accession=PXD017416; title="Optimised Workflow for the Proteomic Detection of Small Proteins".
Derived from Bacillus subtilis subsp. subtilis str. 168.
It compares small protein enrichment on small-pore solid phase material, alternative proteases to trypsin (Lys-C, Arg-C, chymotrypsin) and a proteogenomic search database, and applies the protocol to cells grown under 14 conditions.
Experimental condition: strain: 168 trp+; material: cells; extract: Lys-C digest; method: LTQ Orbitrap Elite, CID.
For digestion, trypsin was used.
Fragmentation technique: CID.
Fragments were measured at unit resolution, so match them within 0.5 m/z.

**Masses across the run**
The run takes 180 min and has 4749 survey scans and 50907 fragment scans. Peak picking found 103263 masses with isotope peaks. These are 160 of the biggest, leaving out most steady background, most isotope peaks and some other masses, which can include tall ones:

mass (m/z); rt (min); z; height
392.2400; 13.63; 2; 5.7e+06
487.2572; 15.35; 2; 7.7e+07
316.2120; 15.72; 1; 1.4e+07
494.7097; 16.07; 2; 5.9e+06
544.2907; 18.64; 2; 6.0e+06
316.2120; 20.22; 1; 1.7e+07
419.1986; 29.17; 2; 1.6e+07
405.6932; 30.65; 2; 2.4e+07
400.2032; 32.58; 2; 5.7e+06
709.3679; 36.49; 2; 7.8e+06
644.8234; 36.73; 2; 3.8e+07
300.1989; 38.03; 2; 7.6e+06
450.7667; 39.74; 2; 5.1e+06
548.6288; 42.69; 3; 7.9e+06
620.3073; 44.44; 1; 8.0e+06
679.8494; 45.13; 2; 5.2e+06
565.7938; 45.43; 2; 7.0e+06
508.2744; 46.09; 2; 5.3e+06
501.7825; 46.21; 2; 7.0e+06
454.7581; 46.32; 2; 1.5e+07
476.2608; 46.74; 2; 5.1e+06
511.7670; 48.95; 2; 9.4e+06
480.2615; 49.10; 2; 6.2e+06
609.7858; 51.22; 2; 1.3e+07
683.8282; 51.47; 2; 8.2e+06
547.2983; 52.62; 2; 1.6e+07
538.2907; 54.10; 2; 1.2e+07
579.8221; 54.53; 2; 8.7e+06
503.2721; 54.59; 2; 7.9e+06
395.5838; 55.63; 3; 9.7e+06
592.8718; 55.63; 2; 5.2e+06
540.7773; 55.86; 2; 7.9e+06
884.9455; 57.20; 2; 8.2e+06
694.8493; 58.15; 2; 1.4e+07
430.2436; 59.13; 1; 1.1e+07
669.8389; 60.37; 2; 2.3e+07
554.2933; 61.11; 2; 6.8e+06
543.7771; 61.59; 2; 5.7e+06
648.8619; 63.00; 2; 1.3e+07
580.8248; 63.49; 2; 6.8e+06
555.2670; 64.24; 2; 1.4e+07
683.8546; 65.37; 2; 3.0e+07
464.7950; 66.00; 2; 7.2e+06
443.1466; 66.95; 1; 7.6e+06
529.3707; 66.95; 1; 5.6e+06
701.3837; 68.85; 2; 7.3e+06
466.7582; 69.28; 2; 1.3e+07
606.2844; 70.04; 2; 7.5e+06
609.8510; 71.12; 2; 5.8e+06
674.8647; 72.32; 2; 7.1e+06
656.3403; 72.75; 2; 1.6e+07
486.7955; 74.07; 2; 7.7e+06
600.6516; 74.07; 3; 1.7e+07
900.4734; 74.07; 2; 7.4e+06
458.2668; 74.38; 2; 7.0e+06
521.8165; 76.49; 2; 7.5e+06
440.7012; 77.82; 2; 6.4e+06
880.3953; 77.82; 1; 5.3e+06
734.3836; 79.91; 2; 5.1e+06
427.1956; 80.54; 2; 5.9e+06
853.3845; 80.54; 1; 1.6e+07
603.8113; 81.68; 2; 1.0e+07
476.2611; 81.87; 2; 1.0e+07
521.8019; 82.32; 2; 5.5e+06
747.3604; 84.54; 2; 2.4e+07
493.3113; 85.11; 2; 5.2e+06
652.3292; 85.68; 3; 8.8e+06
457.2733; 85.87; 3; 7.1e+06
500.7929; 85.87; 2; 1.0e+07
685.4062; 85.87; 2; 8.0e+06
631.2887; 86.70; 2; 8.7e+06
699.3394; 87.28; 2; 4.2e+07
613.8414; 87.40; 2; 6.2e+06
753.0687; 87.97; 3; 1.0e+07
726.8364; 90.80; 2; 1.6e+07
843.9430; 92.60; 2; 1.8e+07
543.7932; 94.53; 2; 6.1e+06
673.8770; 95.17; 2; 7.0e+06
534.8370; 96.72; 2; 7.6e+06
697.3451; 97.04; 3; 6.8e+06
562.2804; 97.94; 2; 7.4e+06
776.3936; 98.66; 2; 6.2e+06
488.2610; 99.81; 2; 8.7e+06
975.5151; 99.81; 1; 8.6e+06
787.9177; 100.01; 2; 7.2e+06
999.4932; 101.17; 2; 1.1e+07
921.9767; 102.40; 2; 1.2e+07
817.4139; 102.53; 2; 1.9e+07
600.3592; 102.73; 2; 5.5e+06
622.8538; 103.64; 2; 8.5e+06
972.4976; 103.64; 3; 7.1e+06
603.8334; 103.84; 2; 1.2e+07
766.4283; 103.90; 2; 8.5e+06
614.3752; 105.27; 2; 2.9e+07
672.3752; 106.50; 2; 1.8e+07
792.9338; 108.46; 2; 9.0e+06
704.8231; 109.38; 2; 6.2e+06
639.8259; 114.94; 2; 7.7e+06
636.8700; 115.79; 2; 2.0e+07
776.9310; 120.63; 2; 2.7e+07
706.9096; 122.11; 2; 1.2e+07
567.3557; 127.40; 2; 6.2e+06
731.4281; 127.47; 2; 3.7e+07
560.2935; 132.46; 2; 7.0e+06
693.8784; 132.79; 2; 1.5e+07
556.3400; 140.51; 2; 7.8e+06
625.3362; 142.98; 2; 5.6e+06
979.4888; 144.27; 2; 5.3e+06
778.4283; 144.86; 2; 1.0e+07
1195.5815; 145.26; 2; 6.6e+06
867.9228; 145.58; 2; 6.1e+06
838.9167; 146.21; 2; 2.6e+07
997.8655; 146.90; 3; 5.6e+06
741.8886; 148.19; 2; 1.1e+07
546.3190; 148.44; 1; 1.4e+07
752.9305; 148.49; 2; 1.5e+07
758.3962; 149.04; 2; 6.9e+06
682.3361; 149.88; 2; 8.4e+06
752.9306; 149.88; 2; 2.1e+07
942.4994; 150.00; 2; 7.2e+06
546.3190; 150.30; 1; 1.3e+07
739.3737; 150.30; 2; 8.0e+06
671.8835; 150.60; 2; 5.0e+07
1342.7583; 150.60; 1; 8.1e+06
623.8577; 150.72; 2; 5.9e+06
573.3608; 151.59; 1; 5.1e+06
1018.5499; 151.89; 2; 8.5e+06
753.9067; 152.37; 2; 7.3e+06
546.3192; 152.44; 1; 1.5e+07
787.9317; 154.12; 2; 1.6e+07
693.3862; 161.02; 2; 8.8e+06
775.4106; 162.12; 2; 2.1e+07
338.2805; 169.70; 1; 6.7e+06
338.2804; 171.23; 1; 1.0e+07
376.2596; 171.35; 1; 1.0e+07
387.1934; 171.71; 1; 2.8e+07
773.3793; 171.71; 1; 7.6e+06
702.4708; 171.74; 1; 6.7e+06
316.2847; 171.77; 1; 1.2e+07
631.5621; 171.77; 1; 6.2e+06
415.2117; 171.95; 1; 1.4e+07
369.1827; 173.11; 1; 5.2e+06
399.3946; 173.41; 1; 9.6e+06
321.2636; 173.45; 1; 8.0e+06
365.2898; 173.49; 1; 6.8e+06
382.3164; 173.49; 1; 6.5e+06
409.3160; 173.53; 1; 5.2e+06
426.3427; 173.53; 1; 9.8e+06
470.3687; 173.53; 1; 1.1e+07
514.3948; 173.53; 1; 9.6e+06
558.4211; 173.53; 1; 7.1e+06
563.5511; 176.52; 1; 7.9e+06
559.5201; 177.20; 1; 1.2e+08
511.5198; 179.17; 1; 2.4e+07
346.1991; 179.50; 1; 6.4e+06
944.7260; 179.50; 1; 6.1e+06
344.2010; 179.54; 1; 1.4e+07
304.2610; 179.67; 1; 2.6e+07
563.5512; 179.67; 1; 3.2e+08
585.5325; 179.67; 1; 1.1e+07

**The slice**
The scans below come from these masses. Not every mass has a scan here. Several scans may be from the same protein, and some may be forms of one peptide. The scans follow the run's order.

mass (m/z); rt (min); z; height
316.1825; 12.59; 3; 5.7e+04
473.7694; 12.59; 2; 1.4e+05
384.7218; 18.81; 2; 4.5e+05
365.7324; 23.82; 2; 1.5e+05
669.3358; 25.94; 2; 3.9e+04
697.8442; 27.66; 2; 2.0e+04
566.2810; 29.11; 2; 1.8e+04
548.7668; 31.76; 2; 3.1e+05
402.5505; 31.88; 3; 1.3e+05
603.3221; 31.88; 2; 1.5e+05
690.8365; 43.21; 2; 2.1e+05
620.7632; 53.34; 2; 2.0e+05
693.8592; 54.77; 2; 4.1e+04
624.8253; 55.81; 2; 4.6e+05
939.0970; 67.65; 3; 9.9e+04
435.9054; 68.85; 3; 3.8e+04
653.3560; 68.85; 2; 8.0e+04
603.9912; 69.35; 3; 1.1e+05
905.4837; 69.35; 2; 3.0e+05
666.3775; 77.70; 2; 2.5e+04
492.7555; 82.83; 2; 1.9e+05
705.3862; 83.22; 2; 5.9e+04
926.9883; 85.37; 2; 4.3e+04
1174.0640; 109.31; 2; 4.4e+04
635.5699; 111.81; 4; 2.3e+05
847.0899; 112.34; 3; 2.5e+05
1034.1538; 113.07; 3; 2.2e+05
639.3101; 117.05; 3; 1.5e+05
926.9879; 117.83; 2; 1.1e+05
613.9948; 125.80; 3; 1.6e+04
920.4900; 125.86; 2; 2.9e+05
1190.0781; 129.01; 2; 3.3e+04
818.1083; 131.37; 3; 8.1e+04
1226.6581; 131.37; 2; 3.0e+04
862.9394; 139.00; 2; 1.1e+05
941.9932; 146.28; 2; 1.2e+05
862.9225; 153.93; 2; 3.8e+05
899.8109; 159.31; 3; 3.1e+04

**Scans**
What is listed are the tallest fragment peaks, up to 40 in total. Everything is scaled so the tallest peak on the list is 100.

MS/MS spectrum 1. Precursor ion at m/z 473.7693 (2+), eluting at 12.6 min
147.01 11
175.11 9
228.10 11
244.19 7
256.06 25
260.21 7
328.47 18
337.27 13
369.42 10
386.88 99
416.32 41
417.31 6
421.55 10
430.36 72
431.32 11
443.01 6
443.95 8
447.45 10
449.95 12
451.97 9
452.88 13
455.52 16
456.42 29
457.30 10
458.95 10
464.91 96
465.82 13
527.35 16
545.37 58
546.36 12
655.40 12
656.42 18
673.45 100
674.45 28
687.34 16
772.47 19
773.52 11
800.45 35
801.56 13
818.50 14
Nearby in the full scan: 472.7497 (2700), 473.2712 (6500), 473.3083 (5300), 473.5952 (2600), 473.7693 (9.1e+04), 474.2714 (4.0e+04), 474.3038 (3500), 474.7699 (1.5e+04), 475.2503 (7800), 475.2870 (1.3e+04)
Peak labels: y2 +LK 260.21, y3 +R 416.32, y4 +E 545.37, y5 +Q 673.45, y5++ 337.27, y6 +V 772.47, y6++ 386.88, y7++ +S 430.36, b2 +SS 175.11, b6 687.34, b7 +L 800.45, y4-H2O 527.35, y5-H2O 655.40, y5-NH3 656.42, b3-H2O 256.06, a2 or y1 147.01, prec-H2O++ 464.91, y3 iso1 417.31, y4 iso1 546.36, y5 iso1 674.45, y6 iso1 773.52, b7 iso1 801.56
Candidate sequences:
* SSVQERLK (confidence 99%)

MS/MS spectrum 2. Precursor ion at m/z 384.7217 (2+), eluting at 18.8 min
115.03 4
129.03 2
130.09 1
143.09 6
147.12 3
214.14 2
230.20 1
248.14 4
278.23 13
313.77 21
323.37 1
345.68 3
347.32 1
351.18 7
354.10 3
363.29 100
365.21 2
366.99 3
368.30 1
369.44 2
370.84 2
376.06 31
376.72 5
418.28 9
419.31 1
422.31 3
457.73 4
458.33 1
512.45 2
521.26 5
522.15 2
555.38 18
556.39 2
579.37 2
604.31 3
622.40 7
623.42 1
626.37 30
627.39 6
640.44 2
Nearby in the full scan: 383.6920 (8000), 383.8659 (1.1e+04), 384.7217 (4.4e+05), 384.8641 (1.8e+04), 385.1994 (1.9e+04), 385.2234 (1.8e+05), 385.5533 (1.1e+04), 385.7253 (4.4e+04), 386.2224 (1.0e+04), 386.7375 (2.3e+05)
Peak labels: y1 +K 147.12, y2 +T 248.14, y4 +AV 418.28, y5 +H 555.38, y5++ 278.23, y6 +A 626.37, y6++ 313.77, b1 +[Carbamyl]-V 143.09, b2 +A 214.14, b3 +H 351.18, b4 +A 422.31, b5 +V 521.26, b6 +T 622.40, y1-H2O 129.03, b6-H2O 604.31, a1 115.03, prec-H2O++ 376.06, y4 iso1 419.31, b5 iso1 522.15, y5 iso1 556.39, b6 iso1 623.42, y6 iso1 627.39
Candidate sequences:
* [Carbamyl]-VAHAVTK (confidence 85%)

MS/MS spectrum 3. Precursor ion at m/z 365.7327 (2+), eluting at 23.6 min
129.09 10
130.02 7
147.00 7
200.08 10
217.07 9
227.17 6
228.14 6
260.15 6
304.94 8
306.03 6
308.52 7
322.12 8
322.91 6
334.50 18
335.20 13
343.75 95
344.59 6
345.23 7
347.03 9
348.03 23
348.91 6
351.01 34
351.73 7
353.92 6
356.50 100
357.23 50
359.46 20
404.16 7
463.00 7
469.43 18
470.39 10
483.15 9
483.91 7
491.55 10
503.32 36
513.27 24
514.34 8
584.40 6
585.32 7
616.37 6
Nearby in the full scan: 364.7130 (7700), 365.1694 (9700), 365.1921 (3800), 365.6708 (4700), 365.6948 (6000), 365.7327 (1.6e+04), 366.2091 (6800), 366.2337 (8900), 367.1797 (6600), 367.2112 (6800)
Peak labels: -
Candidate sequences: not identified

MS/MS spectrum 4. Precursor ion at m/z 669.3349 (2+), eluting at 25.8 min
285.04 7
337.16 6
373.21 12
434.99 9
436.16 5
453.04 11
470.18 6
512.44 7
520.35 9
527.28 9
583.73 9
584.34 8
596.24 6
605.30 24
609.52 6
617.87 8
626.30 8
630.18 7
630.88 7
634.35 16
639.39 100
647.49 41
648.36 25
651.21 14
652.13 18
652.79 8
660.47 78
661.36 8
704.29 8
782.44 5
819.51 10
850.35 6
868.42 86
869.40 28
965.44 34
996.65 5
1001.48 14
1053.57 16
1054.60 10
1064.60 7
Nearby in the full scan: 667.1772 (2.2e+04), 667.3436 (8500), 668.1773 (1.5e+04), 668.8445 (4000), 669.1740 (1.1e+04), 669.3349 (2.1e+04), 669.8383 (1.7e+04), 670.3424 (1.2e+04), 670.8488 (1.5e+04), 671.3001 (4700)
Peak labels: y3 +PEK 373.21, y4 +F 520.35, y6 +GG 634.35, y8 +PH 868.42, y8++ 434.99, y9 +Q 996.65, y10 +G 1053.57, y10++ 527.28, y11++ +I 583.73, b3 +GNI 285.04, b5 +GQ 470.18, b7 +PH 704.29, b10 +GGF 965.44, y8-H2O 850.35, prec-H2O++ 660.47, y8 iso1 869.40, y10 iso1 1054.60
Candidate sequences:
* GNIGQPHGGFPEK (confidence 99%)

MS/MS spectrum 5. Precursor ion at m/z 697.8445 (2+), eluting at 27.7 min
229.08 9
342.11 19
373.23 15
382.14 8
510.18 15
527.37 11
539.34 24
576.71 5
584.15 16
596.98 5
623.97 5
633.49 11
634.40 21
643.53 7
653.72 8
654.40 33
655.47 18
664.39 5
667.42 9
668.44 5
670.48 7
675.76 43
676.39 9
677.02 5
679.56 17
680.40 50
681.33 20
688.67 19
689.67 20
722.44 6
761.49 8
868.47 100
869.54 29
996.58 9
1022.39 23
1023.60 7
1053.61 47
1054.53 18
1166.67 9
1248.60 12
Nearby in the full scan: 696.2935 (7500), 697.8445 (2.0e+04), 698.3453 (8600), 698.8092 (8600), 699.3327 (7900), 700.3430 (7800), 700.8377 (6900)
Relative to scan 4, the neutral mass is about 57.02 Da heavier. The peaks in common include that scan's y3, y6, y8, y9, y10 and y11++. Moved by the same mass: scan 4's b3 to 342.11, b5 to 527.37, b7 to 761.49, b10 to 1022.39.
Peak labels: y3 +PEK 373.23, y6 +GGF 634.40, y8 +PH 868.47, y9 +Q 996.58, y10 +G 1053.61, y11 +I 1166.67, y11++ 584.15, b2 +[Carbamidomethyl]-GN 229.08, b3 +I 342.11, b5 +GQ 527.37, b7 +PH 761.49, b10 +GGF 1022.39, b12 +PE 1248.60, b4-NH3 382.14, b5-NH3 510.18, prec-H2O++ 688.67, y8 iso1 869.54, y10 iso1 1054.53
Candidate sequences:
* [Carbamidomethyl]-GNIGQPHGGFPEK (confidence 60%)

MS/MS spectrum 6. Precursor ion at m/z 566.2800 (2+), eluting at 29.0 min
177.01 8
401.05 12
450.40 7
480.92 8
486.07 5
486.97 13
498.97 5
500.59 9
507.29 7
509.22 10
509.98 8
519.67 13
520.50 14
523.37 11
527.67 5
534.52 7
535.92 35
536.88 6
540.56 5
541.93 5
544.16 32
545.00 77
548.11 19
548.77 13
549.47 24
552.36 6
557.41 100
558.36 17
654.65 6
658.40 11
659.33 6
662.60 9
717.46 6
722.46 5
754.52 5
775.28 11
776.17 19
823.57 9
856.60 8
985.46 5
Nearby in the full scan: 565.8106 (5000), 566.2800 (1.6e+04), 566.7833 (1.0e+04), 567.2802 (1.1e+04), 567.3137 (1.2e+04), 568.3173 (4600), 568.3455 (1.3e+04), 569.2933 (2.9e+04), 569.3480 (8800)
Peak labels: y6 722.46, y7 +T 823.57, y8++ +H 480.92, y9++ +G 509.22, b9 985.46, b5-NH3 507.29, b7-H2O 754.52, prec-H2O++ 557.41
Candidate sequences:
* [Carbamyl]-AGHTNFTVNK (confidence 65%)

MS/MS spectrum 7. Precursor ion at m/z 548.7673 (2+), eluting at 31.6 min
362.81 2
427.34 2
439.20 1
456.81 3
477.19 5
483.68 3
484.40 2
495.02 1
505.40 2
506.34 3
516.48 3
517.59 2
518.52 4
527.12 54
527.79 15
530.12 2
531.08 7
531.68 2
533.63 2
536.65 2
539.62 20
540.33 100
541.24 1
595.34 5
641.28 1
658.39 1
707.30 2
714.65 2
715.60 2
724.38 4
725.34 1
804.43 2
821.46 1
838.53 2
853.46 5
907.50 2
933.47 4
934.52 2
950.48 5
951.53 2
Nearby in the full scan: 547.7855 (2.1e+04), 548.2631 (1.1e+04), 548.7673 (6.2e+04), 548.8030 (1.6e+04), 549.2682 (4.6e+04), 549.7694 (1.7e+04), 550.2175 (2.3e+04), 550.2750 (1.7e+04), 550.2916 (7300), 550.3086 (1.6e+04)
Peak labels: y4 595.34, y5 +E 724.38, y5++ 362.81, y6 +E 853.46, b7 950.48, b7-NH3 933.47, prec-H2O++ 539.62, y5 iso1 725.34, b7-NH3 iso1 934.52, b7 iso1 951.53
Candidate sequences:
* [Carbamyl]-SIEERYEK (confidence 90%)

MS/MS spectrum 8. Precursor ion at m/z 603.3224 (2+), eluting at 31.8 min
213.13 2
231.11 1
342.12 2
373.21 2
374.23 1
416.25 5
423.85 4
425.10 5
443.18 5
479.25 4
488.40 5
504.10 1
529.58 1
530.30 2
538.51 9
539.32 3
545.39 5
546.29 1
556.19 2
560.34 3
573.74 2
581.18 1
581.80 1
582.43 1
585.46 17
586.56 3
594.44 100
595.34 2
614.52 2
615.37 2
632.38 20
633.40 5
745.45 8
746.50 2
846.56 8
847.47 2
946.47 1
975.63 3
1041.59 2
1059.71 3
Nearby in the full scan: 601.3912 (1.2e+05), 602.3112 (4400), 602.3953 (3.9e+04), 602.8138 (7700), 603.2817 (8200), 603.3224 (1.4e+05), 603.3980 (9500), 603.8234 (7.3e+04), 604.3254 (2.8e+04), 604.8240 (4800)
Peak labels: y3 +RLK 416.25, y4 +E 545.39, y5 +S 632.38, y6 +L 745.45, y7 +T 846.56, y7++ 423.85, y8 +E 975.63, y8++ 488.40, b2 +ET 231.11, b8 946.47, y5-H2O 614.52, b2-H2O 213.13, b3-H2O 342.12, b4-H2O 443.18, b9-H2O 1041.59, prec-H2O++ 594.44, y6 iso1 746.50, y7 iso1 847.47
Candidate sequences:
* ETETLSERLK (confidence 99%)

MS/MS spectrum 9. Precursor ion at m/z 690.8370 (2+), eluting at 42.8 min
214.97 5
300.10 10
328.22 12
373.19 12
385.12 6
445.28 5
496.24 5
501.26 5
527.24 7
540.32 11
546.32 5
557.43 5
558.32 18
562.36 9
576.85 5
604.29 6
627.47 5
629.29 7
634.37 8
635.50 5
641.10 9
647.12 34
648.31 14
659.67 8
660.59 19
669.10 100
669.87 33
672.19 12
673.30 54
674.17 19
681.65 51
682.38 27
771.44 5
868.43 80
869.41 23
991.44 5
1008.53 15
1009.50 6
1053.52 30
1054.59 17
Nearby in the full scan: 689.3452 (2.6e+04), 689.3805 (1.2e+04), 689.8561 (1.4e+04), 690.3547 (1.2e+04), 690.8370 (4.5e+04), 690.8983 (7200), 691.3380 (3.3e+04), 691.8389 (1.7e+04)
Relative to scan 4, the neutral mass is about 43.00 Da heavier. Recurring here: that scan's y3, y6, y8, y10 and y10++. Shifted by that mass: that scan's b3 to 328.22, b10 to 1008.53.
Peak labels: y3 +PEK 373.19, y6 +GGF 634.37, y7 +H 771.44, y8 +P 868.43, y10 +GQ 1053.52, y10++ 527.24, y12++ +NI 641.10, b2 +[Carbamyl]-GN 214.97, b3 +I 328.22, b4 +G 385.12, b10 1008.53, b5-NH3 496.24, b10-NH3 991.44, a3 300.10, prec-H2O++ 681.65, y8 iso1 869.41, b10 iso1 1009.50, y10 iso1 1054.59
Candidate sequences:
* [Carbamyl]-GNIGQPHGGFPEK (confidence 75%)

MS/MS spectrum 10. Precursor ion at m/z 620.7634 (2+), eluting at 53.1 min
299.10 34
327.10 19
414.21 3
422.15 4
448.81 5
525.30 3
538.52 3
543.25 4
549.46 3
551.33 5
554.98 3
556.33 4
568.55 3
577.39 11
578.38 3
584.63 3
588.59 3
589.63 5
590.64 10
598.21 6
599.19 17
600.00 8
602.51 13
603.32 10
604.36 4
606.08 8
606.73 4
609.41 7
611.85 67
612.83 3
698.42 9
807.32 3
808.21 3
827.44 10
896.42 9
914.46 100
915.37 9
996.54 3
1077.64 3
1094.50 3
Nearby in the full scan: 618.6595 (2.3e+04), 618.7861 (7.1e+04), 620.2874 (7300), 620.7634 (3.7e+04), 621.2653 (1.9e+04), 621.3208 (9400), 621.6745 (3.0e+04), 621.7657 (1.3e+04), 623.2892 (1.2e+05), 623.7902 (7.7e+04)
Peak labels: y4 422.15, y5 +E 551.33, y6 +F 698.42, y7 +E 827.44, y8 +S 914.46, y9 +Y 1077.64, b2 +YY 327.10, b3 +S 414.21, b4 +E 543.25, b9 1094.50, y8-H2O 896.42, b4-H2O 525.30, a2 299.10, prec-H2O++ 611.85, y8 iso1 915.37
Candidate sequences:
* YYSEFESGMK (confidence 99%)

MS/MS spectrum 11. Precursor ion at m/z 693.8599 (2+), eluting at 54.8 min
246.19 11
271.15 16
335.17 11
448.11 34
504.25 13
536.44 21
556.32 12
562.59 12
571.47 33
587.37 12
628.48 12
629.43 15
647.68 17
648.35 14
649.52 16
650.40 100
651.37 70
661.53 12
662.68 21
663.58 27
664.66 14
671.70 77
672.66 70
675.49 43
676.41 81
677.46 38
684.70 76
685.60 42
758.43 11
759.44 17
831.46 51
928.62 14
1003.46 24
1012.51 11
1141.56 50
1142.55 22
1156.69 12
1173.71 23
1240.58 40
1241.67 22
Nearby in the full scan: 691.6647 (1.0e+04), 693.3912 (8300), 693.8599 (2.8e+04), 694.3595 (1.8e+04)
Peak labels: y2 +VK 246.19, y5 +WNE 675.49, y6 +R 831.46, y8 +GD 1003.46, y10 +GL 1173.71, y10++ 587.37, b3 +[Carbamidomethyl]-GVG 271.15, b6 +LGD 556.32, b9 +RWN 1012.51, b10 +E 1141.56, b10++ 571.47, b11 +V 1240.58, prec-H2O++ 684.70, b10 iso1 1142.55, b11 iso1 1241.67
Candidate sequences:
* [Carbamidomethyl]-GVGLGDRWNEVK (confidence 70%)

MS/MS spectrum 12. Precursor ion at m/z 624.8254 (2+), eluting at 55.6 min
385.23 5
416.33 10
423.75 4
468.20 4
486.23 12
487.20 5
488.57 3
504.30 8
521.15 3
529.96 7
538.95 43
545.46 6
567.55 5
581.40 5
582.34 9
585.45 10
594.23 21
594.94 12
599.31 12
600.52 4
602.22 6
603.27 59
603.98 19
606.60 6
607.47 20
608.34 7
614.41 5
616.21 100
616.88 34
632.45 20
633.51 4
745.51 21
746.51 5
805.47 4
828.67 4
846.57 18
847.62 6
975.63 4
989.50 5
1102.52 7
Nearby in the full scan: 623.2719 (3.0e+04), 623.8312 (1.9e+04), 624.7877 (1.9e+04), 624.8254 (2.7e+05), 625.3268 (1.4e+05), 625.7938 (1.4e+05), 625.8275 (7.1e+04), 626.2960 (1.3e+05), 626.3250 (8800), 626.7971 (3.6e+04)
Relative to scan 8, the neutral mass is about 43.01 Da heavier. Shared peaks include that scan's y3, y4, y5, y6, y7, y7++, y8 and y8++. Moved by the same mass: scan 8's b8 to 989.50.
Peak labels: y3 +RLK 416.33, y4 +E 545.46, y5 +S 632.45, y6 +L 745.51, y7 +T 846.57, y7++ 423.75, y8 +E 975.63, y8++ 488.57, y9++ +T 538.95, b4 504.30, b8 989.50, b9 +L 1102.52, y5-H2O 614.41, y7-H2O 828.67, b3-H2O 385.23, b4-H2O 486.23, b5-H2O 599.31, a7 805.47, prec-H2O++ 616.21, y5 iso1 633.51, y6 iso1 746.51, y7 iso1 847.62
Candidate sequences:
* [Carbamyl]-ETETLSERLK (confidence 90%)

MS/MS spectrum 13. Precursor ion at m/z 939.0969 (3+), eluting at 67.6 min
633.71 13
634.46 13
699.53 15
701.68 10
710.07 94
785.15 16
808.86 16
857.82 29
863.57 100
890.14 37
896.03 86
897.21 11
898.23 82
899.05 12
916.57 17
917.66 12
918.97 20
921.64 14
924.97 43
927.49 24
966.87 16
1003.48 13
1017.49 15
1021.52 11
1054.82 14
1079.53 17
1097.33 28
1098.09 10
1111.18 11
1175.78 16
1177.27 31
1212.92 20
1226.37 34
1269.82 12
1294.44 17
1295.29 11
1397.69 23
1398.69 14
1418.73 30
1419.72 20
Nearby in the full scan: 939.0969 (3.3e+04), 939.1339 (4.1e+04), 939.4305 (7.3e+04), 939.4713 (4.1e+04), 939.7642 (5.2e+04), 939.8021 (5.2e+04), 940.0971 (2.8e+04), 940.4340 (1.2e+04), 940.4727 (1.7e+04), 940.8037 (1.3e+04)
Peak labels: y8 916.57, y9 +Y 1079.53, y13 1418.73, y13++ 710.07, y18++ 1054.82, y19++ +I 1111.18, y20++ +E 1175.78, y21++ +T 1226.37, y22+++ +H 863.57, y23+++ +P 896.03, b11 1397.69, b11++ 699.53, y8 iso1 917.66, b11 iso1 1398.69, y13 iso1 1419.72
Candidate sequences:
* [Carbamyl]-SPHTEIYEHEMPGGQYSNLQQQAK (confidence 30%)

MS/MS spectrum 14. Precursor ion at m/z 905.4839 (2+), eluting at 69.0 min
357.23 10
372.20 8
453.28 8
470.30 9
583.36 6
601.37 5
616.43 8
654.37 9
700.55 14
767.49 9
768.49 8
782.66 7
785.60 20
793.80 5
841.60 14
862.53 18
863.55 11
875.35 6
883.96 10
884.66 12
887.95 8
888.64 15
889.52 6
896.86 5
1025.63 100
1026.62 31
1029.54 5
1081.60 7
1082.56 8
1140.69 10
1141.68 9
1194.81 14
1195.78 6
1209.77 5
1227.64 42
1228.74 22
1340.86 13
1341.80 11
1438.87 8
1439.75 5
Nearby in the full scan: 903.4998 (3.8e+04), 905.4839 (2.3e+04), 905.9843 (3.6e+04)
Peak labels: y3 +PKK 372.20, y5 +ND 601.37, y6 +V 700.55, y9 +PEV 1025.63, y10 +D 1140.69, y11 +S 1227.64, y12 +L 1340.86, b3 +LNE 357.23, b4 +L 470.30, b7 +LSD 785.60, b11 1209.77, b13 +ND 1438.87, b4-NH3 453.28, b7-H2O 767.49, a10 1082.56, y9 iso1 1026.62, y10 iso1 1141.68, y11 iso1 1228.74, y12 iso1 1341.80, b13 iso1 1439.75
Candidate sequences:
* LNELLSDPEVVNDPKK (confidence 99%)

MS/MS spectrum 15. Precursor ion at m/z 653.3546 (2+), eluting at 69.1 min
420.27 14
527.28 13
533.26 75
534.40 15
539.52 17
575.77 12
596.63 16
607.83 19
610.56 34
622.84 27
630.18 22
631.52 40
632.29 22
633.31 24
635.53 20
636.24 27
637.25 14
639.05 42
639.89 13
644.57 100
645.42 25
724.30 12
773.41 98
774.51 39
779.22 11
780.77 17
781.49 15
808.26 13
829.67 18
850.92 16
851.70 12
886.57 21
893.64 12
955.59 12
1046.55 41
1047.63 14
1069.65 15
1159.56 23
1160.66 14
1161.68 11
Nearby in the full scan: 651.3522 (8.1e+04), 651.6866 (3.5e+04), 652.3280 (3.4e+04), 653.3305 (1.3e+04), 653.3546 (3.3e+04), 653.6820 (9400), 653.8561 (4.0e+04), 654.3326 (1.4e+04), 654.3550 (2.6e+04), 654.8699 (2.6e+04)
Peak labels: y3 +C[Carbamidomethyl]IK 420.27, y4 +L 533.26, b5 527.28, b7 +MD 773.41, b8 +L 886.57, b9 +C[Carbamidomethyl] 1046.55, b10 +I 1159.56, prec-H2O++ 644.57, y4 iso1 534.40, b7 iso1 774.51, b9 iso1 1047.63, b10 iso1 1160.66
Candidate sequences:
* GRTVIMDLC[Carbamidomethyl]IK (confidence 98%)

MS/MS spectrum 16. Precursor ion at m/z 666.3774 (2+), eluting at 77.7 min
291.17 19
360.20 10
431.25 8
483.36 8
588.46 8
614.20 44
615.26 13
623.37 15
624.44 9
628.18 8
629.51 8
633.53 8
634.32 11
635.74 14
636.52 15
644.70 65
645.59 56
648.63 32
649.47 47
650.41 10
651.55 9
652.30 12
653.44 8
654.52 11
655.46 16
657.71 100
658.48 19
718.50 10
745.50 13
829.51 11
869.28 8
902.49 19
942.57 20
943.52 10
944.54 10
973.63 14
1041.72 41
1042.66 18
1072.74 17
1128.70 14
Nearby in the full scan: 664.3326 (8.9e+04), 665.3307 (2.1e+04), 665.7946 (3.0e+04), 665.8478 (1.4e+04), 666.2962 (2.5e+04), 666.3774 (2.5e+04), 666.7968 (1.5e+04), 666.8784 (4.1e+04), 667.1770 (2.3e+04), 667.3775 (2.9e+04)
Peak labels: y3 +SGK 291.17, y8 718.50, b4 483.36, b8 829.51, b9 +L 942.57, b10 +V 1041.72, b11 +S 1128.70, y10-H2O 944.54, prec-H2O++ 657.71, b9 iso1 943.52, b10 iso1 1042.66
Candidate sequences:
* [Carbamyl]-GRILMGGTLVSGK (confidence 65%)

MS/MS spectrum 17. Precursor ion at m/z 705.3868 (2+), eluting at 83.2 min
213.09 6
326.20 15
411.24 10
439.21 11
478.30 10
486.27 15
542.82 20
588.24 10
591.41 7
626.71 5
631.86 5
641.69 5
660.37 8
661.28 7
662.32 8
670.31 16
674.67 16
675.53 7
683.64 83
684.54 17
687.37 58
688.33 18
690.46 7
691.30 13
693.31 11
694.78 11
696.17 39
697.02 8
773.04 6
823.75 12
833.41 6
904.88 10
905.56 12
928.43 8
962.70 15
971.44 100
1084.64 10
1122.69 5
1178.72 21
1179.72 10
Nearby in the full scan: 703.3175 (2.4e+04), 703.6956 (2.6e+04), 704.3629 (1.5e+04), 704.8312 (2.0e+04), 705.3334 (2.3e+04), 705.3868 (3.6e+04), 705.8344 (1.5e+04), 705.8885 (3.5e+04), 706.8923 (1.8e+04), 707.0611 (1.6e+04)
Peak labels: y5 588.24, y8 +PK[Carbamyl]D 971.44, y8++ 486.27, y9 +I 1084.64, y9++ 542.82, b2 +VL 213.09, b3 +L 326.20, b4 +I 439.21, b6-NH3 690.46, a4 411.24, prec-H2O++ 696.17
Candidate sequences:
* VLLIPK[Carbamyl]DPNDDK (confidence 40%)

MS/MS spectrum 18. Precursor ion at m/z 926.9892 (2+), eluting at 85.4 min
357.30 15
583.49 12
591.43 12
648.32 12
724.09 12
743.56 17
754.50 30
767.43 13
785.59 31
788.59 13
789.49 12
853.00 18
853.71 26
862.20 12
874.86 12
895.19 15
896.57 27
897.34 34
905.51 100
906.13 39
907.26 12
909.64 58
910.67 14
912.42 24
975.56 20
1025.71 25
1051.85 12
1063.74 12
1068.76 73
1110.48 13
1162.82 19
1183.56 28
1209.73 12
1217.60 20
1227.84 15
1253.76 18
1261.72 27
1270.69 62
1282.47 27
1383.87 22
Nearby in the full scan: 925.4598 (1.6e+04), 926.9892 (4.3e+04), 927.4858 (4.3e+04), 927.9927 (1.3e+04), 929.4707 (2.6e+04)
Compared with scan 14, the neutral mass is about 43.01 Da heavier. Recurring here: that scan's b3, b7 and b11. Moved by the same mass: that scan's y6 to 743.56, y9 to 1068.76, y10 to 1183.56, y11 to 1270.69, y12 to 1383.87.
Peak labels: y6 743.56, y9 +PEV 1068.76, y10 +D 1183.56, y11 +S 1270.69, y12 +L 1383.87, b3 +LNE 357.30, b5 +LL 583.49, b7 +SD 785.59, b10 +PEV 1110.48, b11 +V 1209.73, y11-NH3 1253.76, b7-H2O 767.43
Candidate sequences:
* LNELLSDPEVVNDPK[Carbamyl]K (confidence 85%)

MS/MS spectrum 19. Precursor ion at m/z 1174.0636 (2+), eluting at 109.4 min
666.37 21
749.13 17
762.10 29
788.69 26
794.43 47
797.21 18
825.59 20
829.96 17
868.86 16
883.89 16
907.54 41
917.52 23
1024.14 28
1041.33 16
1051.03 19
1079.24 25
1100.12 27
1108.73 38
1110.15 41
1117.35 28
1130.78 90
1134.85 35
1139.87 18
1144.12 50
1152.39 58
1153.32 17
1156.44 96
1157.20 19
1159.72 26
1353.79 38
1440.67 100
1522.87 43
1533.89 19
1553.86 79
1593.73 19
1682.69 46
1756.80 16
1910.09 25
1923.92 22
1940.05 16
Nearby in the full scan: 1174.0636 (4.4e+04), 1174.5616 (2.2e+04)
Peak labels: y7 825.59, y12 1353.79, y13 +S 1440.67, y14 +I 1553.86, y15 +E 1682.69, y17 +NL 1910.09, y18++ +H 1024.14, b6 794.43, b7 +I 907.54, b13 1522.87, b13++ 762.10, b14 +A 1593.73, b15 +Y 1756.80, y19-H2O++ 1079.24, b17-NH3 1923.92
Candidate sequences:
* [Carbamyl]-EQHNLEISDQDAVAYALYPK (confidence 80%)

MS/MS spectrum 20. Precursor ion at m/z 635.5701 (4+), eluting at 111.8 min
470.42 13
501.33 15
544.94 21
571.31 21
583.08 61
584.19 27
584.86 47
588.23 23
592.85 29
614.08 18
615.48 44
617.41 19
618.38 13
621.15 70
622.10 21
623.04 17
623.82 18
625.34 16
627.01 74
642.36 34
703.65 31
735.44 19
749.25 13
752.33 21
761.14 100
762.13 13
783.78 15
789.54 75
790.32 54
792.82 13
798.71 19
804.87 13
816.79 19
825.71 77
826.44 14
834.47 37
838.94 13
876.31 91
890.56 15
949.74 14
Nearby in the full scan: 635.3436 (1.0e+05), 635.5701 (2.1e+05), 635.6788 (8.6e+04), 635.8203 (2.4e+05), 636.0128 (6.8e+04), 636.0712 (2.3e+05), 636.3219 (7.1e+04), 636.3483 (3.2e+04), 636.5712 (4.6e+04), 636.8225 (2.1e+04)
Peak labels: y5 617.41, y9++ 583.08, y11++ +QI 703.65, y12++ +D 761.14, y13++ +E 825.71, y14++ +T 876.31, y15++ +F 949.74, b4 571.31, b5 +A 642.36, b6 +F 789.54, b7 +T 890.56, b19+++ 798.71, b5-NH3 625.34
Candidate sequences:
* [Carbamyl]-EIREAFTEDQIYRIDHYLGK (confidence 80%)

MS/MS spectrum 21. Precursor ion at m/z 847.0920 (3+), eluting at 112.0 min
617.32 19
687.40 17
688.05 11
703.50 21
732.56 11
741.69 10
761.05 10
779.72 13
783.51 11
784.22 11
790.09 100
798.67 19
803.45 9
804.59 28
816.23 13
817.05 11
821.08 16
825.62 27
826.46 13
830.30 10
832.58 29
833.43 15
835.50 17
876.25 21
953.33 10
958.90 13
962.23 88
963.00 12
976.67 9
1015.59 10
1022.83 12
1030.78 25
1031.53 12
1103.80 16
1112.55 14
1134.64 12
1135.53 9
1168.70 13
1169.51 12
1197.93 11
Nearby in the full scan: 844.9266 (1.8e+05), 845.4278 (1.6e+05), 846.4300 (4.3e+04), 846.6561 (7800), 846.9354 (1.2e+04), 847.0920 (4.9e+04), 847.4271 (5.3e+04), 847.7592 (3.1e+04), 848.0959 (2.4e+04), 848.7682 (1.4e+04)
Peak labels: y5 617.32, y6 +D 732.56, y11++ 703.50, y13++ +ED 825.62, y14++ +T 876.25, y19+++ 790.09, b9 1134.64, b15++ 962.23, b16++ +H 1030.78, b18++ +YL 1168.70, y12++ or b12-H2O++ 761.05, b9 iso1 1135.53
Candidate sequences:
* [Carbamyl]-EIREAFTEDQIYRIDHYLGK (confidence 30%)

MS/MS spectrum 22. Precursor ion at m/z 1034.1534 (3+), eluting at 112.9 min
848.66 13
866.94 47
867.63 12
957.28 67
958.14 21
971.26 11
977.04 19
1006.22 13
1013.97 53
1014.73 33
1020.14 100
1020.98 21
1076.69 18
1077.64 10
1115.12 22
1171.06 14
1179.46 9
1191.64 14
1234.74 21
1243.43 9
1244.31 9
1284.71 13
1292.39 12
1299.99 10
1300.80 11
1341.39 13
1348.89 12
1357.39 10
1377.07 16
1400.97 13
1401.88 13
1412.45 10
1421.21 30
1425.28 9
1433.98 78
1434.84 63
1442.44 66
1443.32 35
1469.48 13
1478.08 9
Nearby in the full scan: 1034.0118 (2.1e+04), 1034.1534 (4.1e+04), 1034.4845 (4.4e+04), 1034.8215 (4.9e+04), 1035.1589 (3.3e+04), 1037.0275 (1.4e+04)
Peak labels: y16++ 957.28, y20++ 1179.46, y21++ +Q 1243.43, y22++ +I 1299.99, y22+++ 866.94, y23++ +D 1357.39, y24++ +S 1400.97, y25+++ +Q 977.04, b24++ 1442.44, b25++ +A 1478.08
Candidate sequences:
* [Carbamyl]-EQSDIQETVDVYRQYRDASEQLADAK (confidence 30%)

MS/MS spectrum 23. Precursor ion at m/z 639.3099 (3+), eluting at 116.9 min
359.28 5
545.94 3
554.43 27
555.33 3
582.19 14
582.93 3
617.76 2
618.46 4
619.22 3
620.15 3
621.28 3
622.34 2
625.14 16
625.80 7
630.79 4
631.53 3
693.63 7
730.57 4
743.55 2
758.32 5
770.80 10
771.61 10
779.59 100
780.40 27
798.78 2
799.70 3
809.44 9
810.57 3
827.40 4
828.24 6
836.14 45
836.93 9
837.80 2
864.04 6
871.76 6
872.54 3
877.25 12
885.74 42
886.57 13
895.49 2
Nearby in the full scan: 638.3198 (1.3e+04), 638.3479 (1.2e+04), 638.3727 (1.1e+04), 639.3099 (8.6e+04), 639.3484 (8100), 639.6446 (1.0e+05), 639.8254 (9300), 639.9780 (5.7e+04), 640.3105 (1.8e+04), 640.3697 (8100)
Peak labels: y3 +IVK 359.28, y7 809.44, y14+++ 582.19, b8++ 554.43, b12++ 779.59, b13++ +I 836.14, b14++ +V 885.74, b12-NH3++ or b12-H2O++ 770.80, y7 iso1 810.57
Candidate sequences:
* [Carbamyl]-EMYRRVNDMFGDIVK (confidence 50%)

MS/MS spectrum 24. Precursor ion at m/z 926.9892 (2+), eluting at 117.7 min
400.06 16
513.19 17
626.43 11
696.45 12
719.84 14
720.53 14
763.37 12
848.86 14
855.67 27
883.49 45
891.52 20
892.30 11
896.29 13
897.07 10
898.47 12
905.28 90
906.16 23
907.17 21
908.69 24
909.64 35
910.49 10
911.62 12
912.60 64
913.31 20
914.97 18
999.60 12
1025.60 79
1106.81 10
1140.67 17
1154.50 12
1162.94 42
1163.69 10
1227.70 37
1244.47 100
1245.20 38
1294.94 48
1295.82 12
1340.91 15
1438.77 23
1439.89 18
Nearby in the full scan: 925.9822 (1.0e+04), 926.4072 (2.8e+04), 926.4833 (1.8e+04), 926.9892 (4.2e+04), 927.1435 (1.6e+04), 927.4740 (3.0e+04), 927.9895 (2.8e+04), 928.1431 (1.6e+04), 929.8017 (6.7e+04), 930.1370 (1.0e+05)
Peak labels: y9 1025.60, y10 +D 1140.67, y11 +S 1227.70, y12 +L 1340.91, y15++ +NEL 848.86, b3 +[Carbamyl]-LNE 400.06, b4 +L 513.19, b5 +L 626.43, y8-NH3 911.62, b6-NH3 696.45
Candidate sequences:
* [Carbamyl]-LNELLSDPEVVNDPKK (confidence 35%)

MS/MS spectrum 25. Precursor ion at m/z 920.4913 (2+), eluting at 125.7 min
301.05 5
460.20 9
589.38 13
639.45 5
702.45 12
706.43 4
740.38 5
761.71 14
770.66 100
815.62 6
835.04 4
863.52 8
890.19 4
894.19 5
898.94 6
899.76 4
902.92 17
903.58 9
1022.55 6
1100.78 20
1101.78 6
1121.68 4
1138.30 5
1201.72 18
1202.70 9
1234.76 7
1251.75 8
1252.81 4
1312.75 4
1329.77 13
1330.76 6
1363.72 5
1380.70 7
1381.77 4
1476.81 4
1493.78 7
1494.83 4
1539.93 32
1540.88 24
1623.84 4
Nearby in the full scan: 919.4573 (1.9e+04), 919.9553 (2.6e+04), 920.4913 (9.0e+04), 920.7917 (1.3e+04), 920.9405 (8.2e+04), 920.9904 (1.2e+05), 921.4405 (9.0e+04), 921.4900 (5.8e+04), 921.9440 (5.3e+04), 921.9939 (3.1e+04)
Peak labels: y4 460.20, y5 +E 589.38, y6 +L 702.45, y7 +L 815.62, y10 +GDL 1100.78, y11 +T 1201.72, y12 +Q 1329.77, y14 +PI 1539.93, y14++ 770.66, y15++ +E 835.04, y16++ +G 863.52, b3 +NGE 301.05, b6 +PIQ 639.45, b7 +T 740.38, b12 1251.75, b13 +E 1380.70, b14 +I 1493.78, y12-NH3 1312.75, y14-H2O++ 761.71, b11-NH3 1121.68, b12-NH3 1234.76, b13-NH3 1363.72, b14-NH3 1476.81, y10 iso1 1101.78, y11 iso1 1202.70, b12 iso1 1252.81, y12 iso1 1330.76, b13 iso1 1381.77, b14 iso1 1494.83, y14 iso1 1540.88
Candidate sequences:
* NGEPIQTGDLLLEIEKA (confidence 99%)

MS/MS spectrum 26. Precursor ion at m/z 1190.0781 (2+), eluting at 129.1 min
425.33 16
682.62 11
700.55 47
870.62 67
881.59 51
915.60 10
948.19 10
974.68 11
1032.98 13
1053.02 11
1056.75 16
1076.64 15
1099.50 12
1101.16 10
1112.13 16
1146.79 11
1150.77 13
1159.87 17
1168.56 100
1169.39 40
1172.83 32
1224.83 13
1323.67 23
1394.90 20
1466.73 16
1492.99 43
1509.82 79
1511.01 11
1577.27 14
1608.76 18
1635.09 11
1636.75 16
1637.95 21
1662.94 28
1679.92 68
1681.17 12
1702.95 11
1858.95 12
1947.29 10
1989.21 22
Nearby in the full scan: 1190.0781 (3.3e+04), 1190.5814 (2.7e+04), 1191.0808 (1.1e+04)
Peak labels: y6 700.55, y8 +GL 870.62, y10 +AD 1056.75, y15++ 881.59, y19++ 1076.64, y20++ +A 1112.13, b11 1323.67, b12 +A 1394.90, b13 +D 1509.82, b15 +GL 1679.92, b18 +PVI 1989.21, y6-H2O 682.62, b15-NH3 1662.94, b17-NH3 or y16-H2O 1858.95, b13 iso1 1511.01
Candidate sequences:
* [Carbamyl]-IASTSDC[Carbamidomethyl]RLFEADGLPVIDEK (confidence 40%)

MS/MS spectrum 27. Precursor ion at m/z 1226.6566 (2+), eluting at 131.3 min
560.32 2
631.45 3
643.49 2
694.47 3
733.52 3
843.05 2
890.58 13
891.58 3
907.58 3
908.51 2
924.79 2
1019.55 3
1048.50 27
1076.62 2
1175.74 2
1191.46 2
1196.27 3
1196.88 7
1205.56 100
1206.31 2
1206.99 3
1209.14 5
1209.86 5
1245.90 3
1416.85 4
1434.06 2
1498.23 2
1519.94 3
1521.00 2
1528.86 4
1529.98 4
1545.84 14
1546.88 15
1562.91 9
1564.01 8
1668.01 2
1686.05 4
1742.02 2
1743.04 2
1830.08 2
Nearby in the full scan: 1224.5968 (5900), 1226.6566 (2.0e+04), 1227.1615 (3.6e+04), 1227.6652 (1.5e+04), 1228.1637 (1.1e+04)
Peak labels: y6 694.47, y8 +PV 890.58, y9 +E 1019.55, y11 +LL 1245.90, y14 +PGE 1528.86, y19++ 1048.50, b14 1562.91, y15-NH3 1668.01, b8-NH3 907.58, b13-NH3 1416.85, b14-NH3 1545.84, b16-NH3 1742.02, y8 iso1 891.58, b14-NH3 iso1 1546.88, b14 iso1 1564.01, b16-NH3 iso1 1743.04
Candidate sequences:
* [Carbamyl]-GQEPITVRPGELLEPVSFEAIK (confidence 35%)

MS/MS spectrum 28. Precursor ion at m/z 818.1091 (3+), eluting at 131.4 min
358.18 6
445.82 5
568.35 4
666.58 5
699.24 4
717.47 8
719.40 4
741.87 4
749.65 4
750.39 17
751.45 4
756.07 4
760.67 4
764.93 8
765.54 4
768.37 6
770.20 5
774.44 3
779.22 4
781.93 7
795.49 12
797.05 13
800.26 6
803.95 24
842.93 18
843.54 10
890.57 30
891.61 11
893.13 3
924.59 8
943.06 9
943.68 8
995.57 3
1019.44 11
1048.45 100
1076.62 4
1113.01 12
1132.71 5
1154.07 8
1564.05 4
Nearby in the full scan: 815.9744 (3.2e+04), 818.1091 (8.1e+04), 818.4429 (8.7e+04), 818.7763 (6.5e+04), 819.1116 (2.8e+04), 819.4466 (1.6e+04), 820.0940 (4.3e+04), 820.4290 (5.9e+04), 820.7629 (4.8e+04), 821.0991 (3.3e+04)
Peak labels: y8 890.57, y8++ 445.82, y9 +E 1019.44, y10 +L 1132.71, y14++ 764.93, y15++ +R 842.93, y17++ +TV 943.06, y19++ +PI 1048.45, y19+++ 699.24, y20++ +E 1113.01, b3 +[Carbamyl]-GQE 358.18, b5 +PI 568.35, b7 +TV 768.37, b8 +R 924.59, b13++ 717.47, b14++ +E 781.93, y14-H2O++ 756.07, b7-H2O 750.39, y8 iso1 891.61
Candidate sequences:
* [Carbamyl]-GQEPITVRPGELLEPVSFEAIK (confidence 40%)

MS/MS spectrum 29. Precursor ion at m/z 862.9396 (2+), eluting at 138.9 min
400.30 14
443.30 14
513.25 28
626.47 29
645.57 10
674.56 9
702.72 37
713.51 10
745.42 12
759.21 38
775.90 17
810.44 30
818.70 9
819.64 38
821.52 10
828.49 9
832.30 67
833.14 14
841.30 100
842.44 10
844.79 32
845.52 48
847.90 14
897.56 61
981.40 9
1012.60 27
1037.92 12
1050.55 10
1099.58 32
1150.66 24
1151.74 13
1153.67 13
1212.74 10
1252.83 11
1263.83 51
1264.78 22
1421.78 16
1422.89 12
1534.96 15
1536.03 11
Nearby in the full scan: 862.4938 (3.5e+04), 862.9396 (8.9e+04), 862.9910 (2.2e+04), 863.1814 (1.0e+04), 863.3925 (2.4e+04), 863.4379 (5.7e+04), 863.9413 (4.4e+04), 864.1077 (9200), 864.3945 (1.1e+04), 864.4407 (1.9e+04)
Peak labels: y8 897.56, y9 +D 1012.60, y10 +S 1099.58, y11 +L 1212.74, b3 +[Carbamyl]-LNE 400.30, b4 +L 513.25, b5 +L 626.47, b6 +S 713.51, b7 +D 828.49, b10 +PEV 1153.67, b11 +V 1252.83, b7-H2O 810.44
Candidate sequences:
* [Carbamyl]-LNELLSDPEVVNDPK (confidence 80%)

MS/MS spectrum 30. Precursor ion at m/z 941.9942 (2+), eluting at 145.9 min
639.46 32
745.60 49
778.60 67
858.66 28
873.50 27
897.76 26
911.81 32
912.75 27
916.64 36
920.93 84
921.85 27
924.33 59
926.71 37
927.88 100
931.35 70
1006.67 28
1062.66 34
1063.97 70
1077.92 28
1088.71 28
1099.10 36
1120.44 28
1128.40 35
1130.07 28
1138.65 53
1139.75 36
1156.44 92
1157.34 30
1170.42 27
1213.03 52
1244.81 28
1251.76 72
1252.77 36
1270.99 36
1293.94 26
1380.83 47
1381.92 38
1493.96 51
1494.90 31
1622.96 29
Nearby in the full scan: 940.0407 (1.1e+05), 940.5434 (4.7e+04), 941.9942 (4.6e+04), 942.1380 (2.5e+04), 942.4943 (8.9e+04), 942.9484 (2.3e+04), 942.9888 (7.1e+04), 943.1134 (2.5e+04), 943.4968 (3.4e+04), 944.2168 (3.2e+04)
Against scan 25, the neutral mass is about 43.01 Da heavier. Shared peaks include that scan's b6, b12, b13 and b14. Moved by the same mass: scan 25's y6 to 745.60, y7 to 858.66, y11 to 1244.81.
Peak labels: y6 745.60, y7 +L 858.66, y11 1244.81, b6 639.46, b11 1138.65, b12 +L 1251.76, b13 +E 1380.83, b14 +I 1493.96, b15 +E 1622.96, b16++ +K[Carbamyl] 897.76, b11 iso1 1139.75, b12 iso1 1252.77, b13 iso1 1381.92, b14 iso1 1494.90
Candidate sequences:
* NGEPIQTGDLLLEIEK[Carbamyl]A (confidence 90%)

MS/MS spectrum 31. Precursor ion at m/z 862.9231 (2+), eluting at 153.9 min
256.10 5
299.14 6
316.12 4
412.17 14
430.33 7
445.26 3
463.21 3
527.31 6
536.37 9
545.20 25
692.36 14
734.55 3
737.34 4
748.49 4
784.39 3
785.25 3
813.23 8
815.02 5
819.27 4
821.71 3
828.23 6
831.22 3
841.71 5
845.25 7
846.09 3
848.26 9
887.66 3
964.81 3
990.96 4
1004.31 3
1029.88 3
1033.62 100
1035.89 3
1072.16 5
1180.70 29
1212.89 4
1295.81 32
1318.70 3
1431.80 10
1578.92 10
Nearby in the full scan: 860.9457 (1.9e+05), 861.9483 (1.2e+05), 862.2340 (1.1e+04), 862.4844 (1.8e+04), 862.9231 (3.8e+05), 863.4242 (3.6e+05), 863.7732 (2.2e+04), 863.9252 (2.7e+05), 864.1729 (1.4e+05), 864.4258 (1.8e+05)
Peak labels: y4 536.37, y6 +VV 734.55, y7 +S 821.71, y9 +PD 1033.62, y10 +F 1180.70, y11 +D 1295.81, y13++ +SL 748.49, y14++ +E 813.23, b4 430.33, b5 +D 545.20, b6 +F 692.36, b12 1318.70, b13 +L 1431.80, b14 +F 1578.92, b3-H2O 299.14, b4-H2O 412.17, b5-H2O 527.31
Candidate sequences:
* [Carbamyl]-GESLDFPDSVVELFK (confidence 85%)

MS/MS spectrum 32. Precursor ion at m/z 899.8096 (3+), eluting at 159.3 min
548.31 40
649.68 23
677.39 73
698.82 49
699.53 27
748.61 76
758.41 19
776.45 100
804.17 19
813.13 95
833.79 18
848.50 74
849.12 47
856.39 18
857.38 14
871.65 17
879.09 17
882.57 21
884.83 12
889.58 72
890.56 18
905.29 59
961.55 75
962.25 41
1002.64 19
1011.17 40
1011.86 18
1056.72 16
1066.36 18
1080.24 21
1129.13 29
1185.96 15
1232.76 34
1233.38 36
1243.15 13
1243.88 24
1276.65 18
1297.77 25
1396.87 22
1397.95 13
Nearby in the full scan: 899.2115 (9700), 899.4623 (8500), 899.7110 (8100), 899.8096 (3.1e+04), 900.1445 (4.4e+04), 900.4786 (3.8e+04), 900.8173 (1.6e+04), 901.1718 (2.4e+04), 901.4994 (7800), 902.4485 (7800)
Peak labels: y5 548.31, y6 +E 677.39, y7 +V 776.45, y8 +I 889.58, y9 +L 1002.64, b11 1297.77, b11++ 649.68, b12 +V 1396.87, b12++ 698.82, b13++ +V 748.61, b14++ +E 813.13, b15++ +A 848.50, b16++ +L 905.29, b17++ +I 961.55, b18++ +V 1011.17, b22++ 1232.76, b23++ +S 1276.65, y7-H2O 758.41, y10-NH3 1056.72, b14-H2O++ 804.17, y8 iso1 890.56, b12 iso1 1397.95
Candidate sequences:
* LDQILEGK[Carbamyl]LDEVVEALIVEDQASK (confidence 55%)
* [Carbamyl]-LDQILEGKLDEVVEALIVEDQASK (confidence 10%)

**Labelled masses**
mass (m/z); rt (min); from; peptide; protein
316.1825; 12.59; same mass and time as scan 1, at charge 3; SSVQERLK; pyc
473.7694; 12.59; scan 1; SSVQERLK; pyc
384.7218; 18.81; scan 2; [Carbamyl]-VAHAVTK; yneT
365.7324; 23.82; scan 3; unassigned; -
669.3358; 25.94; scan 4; GNIGQPHGGFPEK; pyc
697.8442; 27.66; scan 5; [Carbamidomethyl]-GNIGQPHGGFPEK (uncertain); pyc, if the peptide is right
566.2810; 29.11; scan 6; [Carbamyl]-AGHTNFTVNK (uncertain); yjhA, if the peptide is right
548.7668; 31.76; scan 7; [Carbamyl]-SIEERYEK; prfA
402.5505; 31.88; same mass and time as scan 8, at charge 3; ETETLSERLK; prfA
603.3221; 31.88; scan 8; ETETLSERLK; prfA
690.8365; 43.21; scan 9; [Carbamyl]-GNIGQPHGGFPEK (uncertain); pyc, if the peptide is right
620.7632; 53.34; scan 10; YYSEFESGMK; pyc
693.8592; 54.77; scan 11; [Carbamidomethyl]-GVGLGDRWNEVK (uncertain); pyc, if the peptide is right
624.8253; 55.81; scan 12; [Carbamyl]-ETETLSERLK; prfA
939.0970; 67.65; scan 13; [Carbamyl]-SPHTEIYEHEMPGGQYSNLQQQAK (only a guess); pyc, if the peptide is right
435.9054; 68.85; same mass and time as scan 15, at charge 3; GRTVIMDLC[Carbamidomethyl]IK; yneT
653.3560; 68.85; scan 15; GRTVIMDLC[Carbamidomethyl]IK; yneT
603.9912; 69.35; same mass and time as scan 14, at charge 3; LNELLSDPEVVNDPKK; prfA
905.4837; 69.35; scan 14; LNELLSDPEVVNDPKK; prfA
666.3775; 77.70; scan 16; [Carbamyl]-GRILMGGTLVSGK (uncertain); yjhA, if the peptide is right
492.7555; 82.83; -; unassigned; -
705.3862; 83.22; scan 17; VLLIPK[Carbamyl]DPNDDK (only a guess); prfA, if the peptide is right
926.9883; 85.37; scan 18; LNELLSDPEVVNDPK[Carbamyl]K; prfA
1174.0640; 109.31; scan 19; [Carbamyl]-EQHNLEISDQDAVAYALYPK (uncertain); pyc, if the peptide is right
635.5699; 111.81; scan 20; [Carbamyl]-EIREAFTEDQIYRIDHYLGK (uncertain); zwf, if the peptide is right
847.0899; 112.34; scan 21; [Carbamyl]-EIREAFTEDQIYRIDHYLGK (only a guess); zwf, if the peptide is right
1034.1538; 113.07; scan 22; [Carbamyl]-EQSDIQETVDVYRQYRDASEQLADAK (only a guess); prfA, if the peptide is right
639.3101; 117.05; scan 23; [Carbamyl]-EMYRRVNDMFGDIVK (uncertain); pyc, if the peptide is right
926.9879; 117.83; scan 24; [Carbamyl]-LNELLSDPEVVNDPKK (only a guess); prfA, if the peptide is right
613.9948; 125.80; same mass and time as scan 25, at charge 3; NGEPIQTGDLLLEIEKA; pyc
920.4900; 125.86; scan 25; NGEPIQTGDLLLEIEKA; pyc
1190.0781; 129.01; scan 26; [Carbamyl]-IASTSDC[Carbamidomethyl]RLFEADGLPVIDEK (only a guess); yokJ, if the peptide is right
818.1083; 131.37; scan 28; [Carbamyl]-GQEPITVRPGELLEPVSFEAIK (only a guess); pyc, if the peptide is right
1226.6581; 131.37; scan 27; [Carbamyl]-GQEPITVRPGELLEPVSFEAIK (only a guess); pyc, if the peptide is right
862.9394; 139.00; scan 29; [Carbamyl]-LNELLSDPEVVNDPK (uncertain); prfA, if the peptide is right
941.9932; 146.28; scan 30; NGEPIQTGDLLLEIEK[Carbamyl]A; pyc
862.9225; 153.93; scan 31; [Carbamyl]-GESLDFPDSVVELFK; pyc
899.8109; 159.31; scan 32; LDQILEGK[Carbamyl]LDEVVEALIVEDQASK (uncertain); prfA, if the peptide is right

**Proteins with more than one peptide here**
- Scans 1, 4, 10, 25, 30 and 31: 5 peptides of Pyruvate carboxylase (pyc, Q9KWU4). These scans cover residues 814-823, 903-930, 1064-1071 and 1132-1148 of its 1148 residues. Scans 5, 9, 11, 13, 19, 23, 27 and 28 may belong here too.
- Scans 2 and 15: 2 peptides of Uncharacterized protein YneT (yneT, Q45065). These scans cover residues 118-135 of its 135 residues.
- Scans 7, 8, 12, 14 and 18: 3 peptides of Peptide chain release factor 1 (prfA, P45872). These scans cover residues 7-30 and 87-96 of its 356 residues. Scans 17, 22, 24, 29 and 32 may belong here too.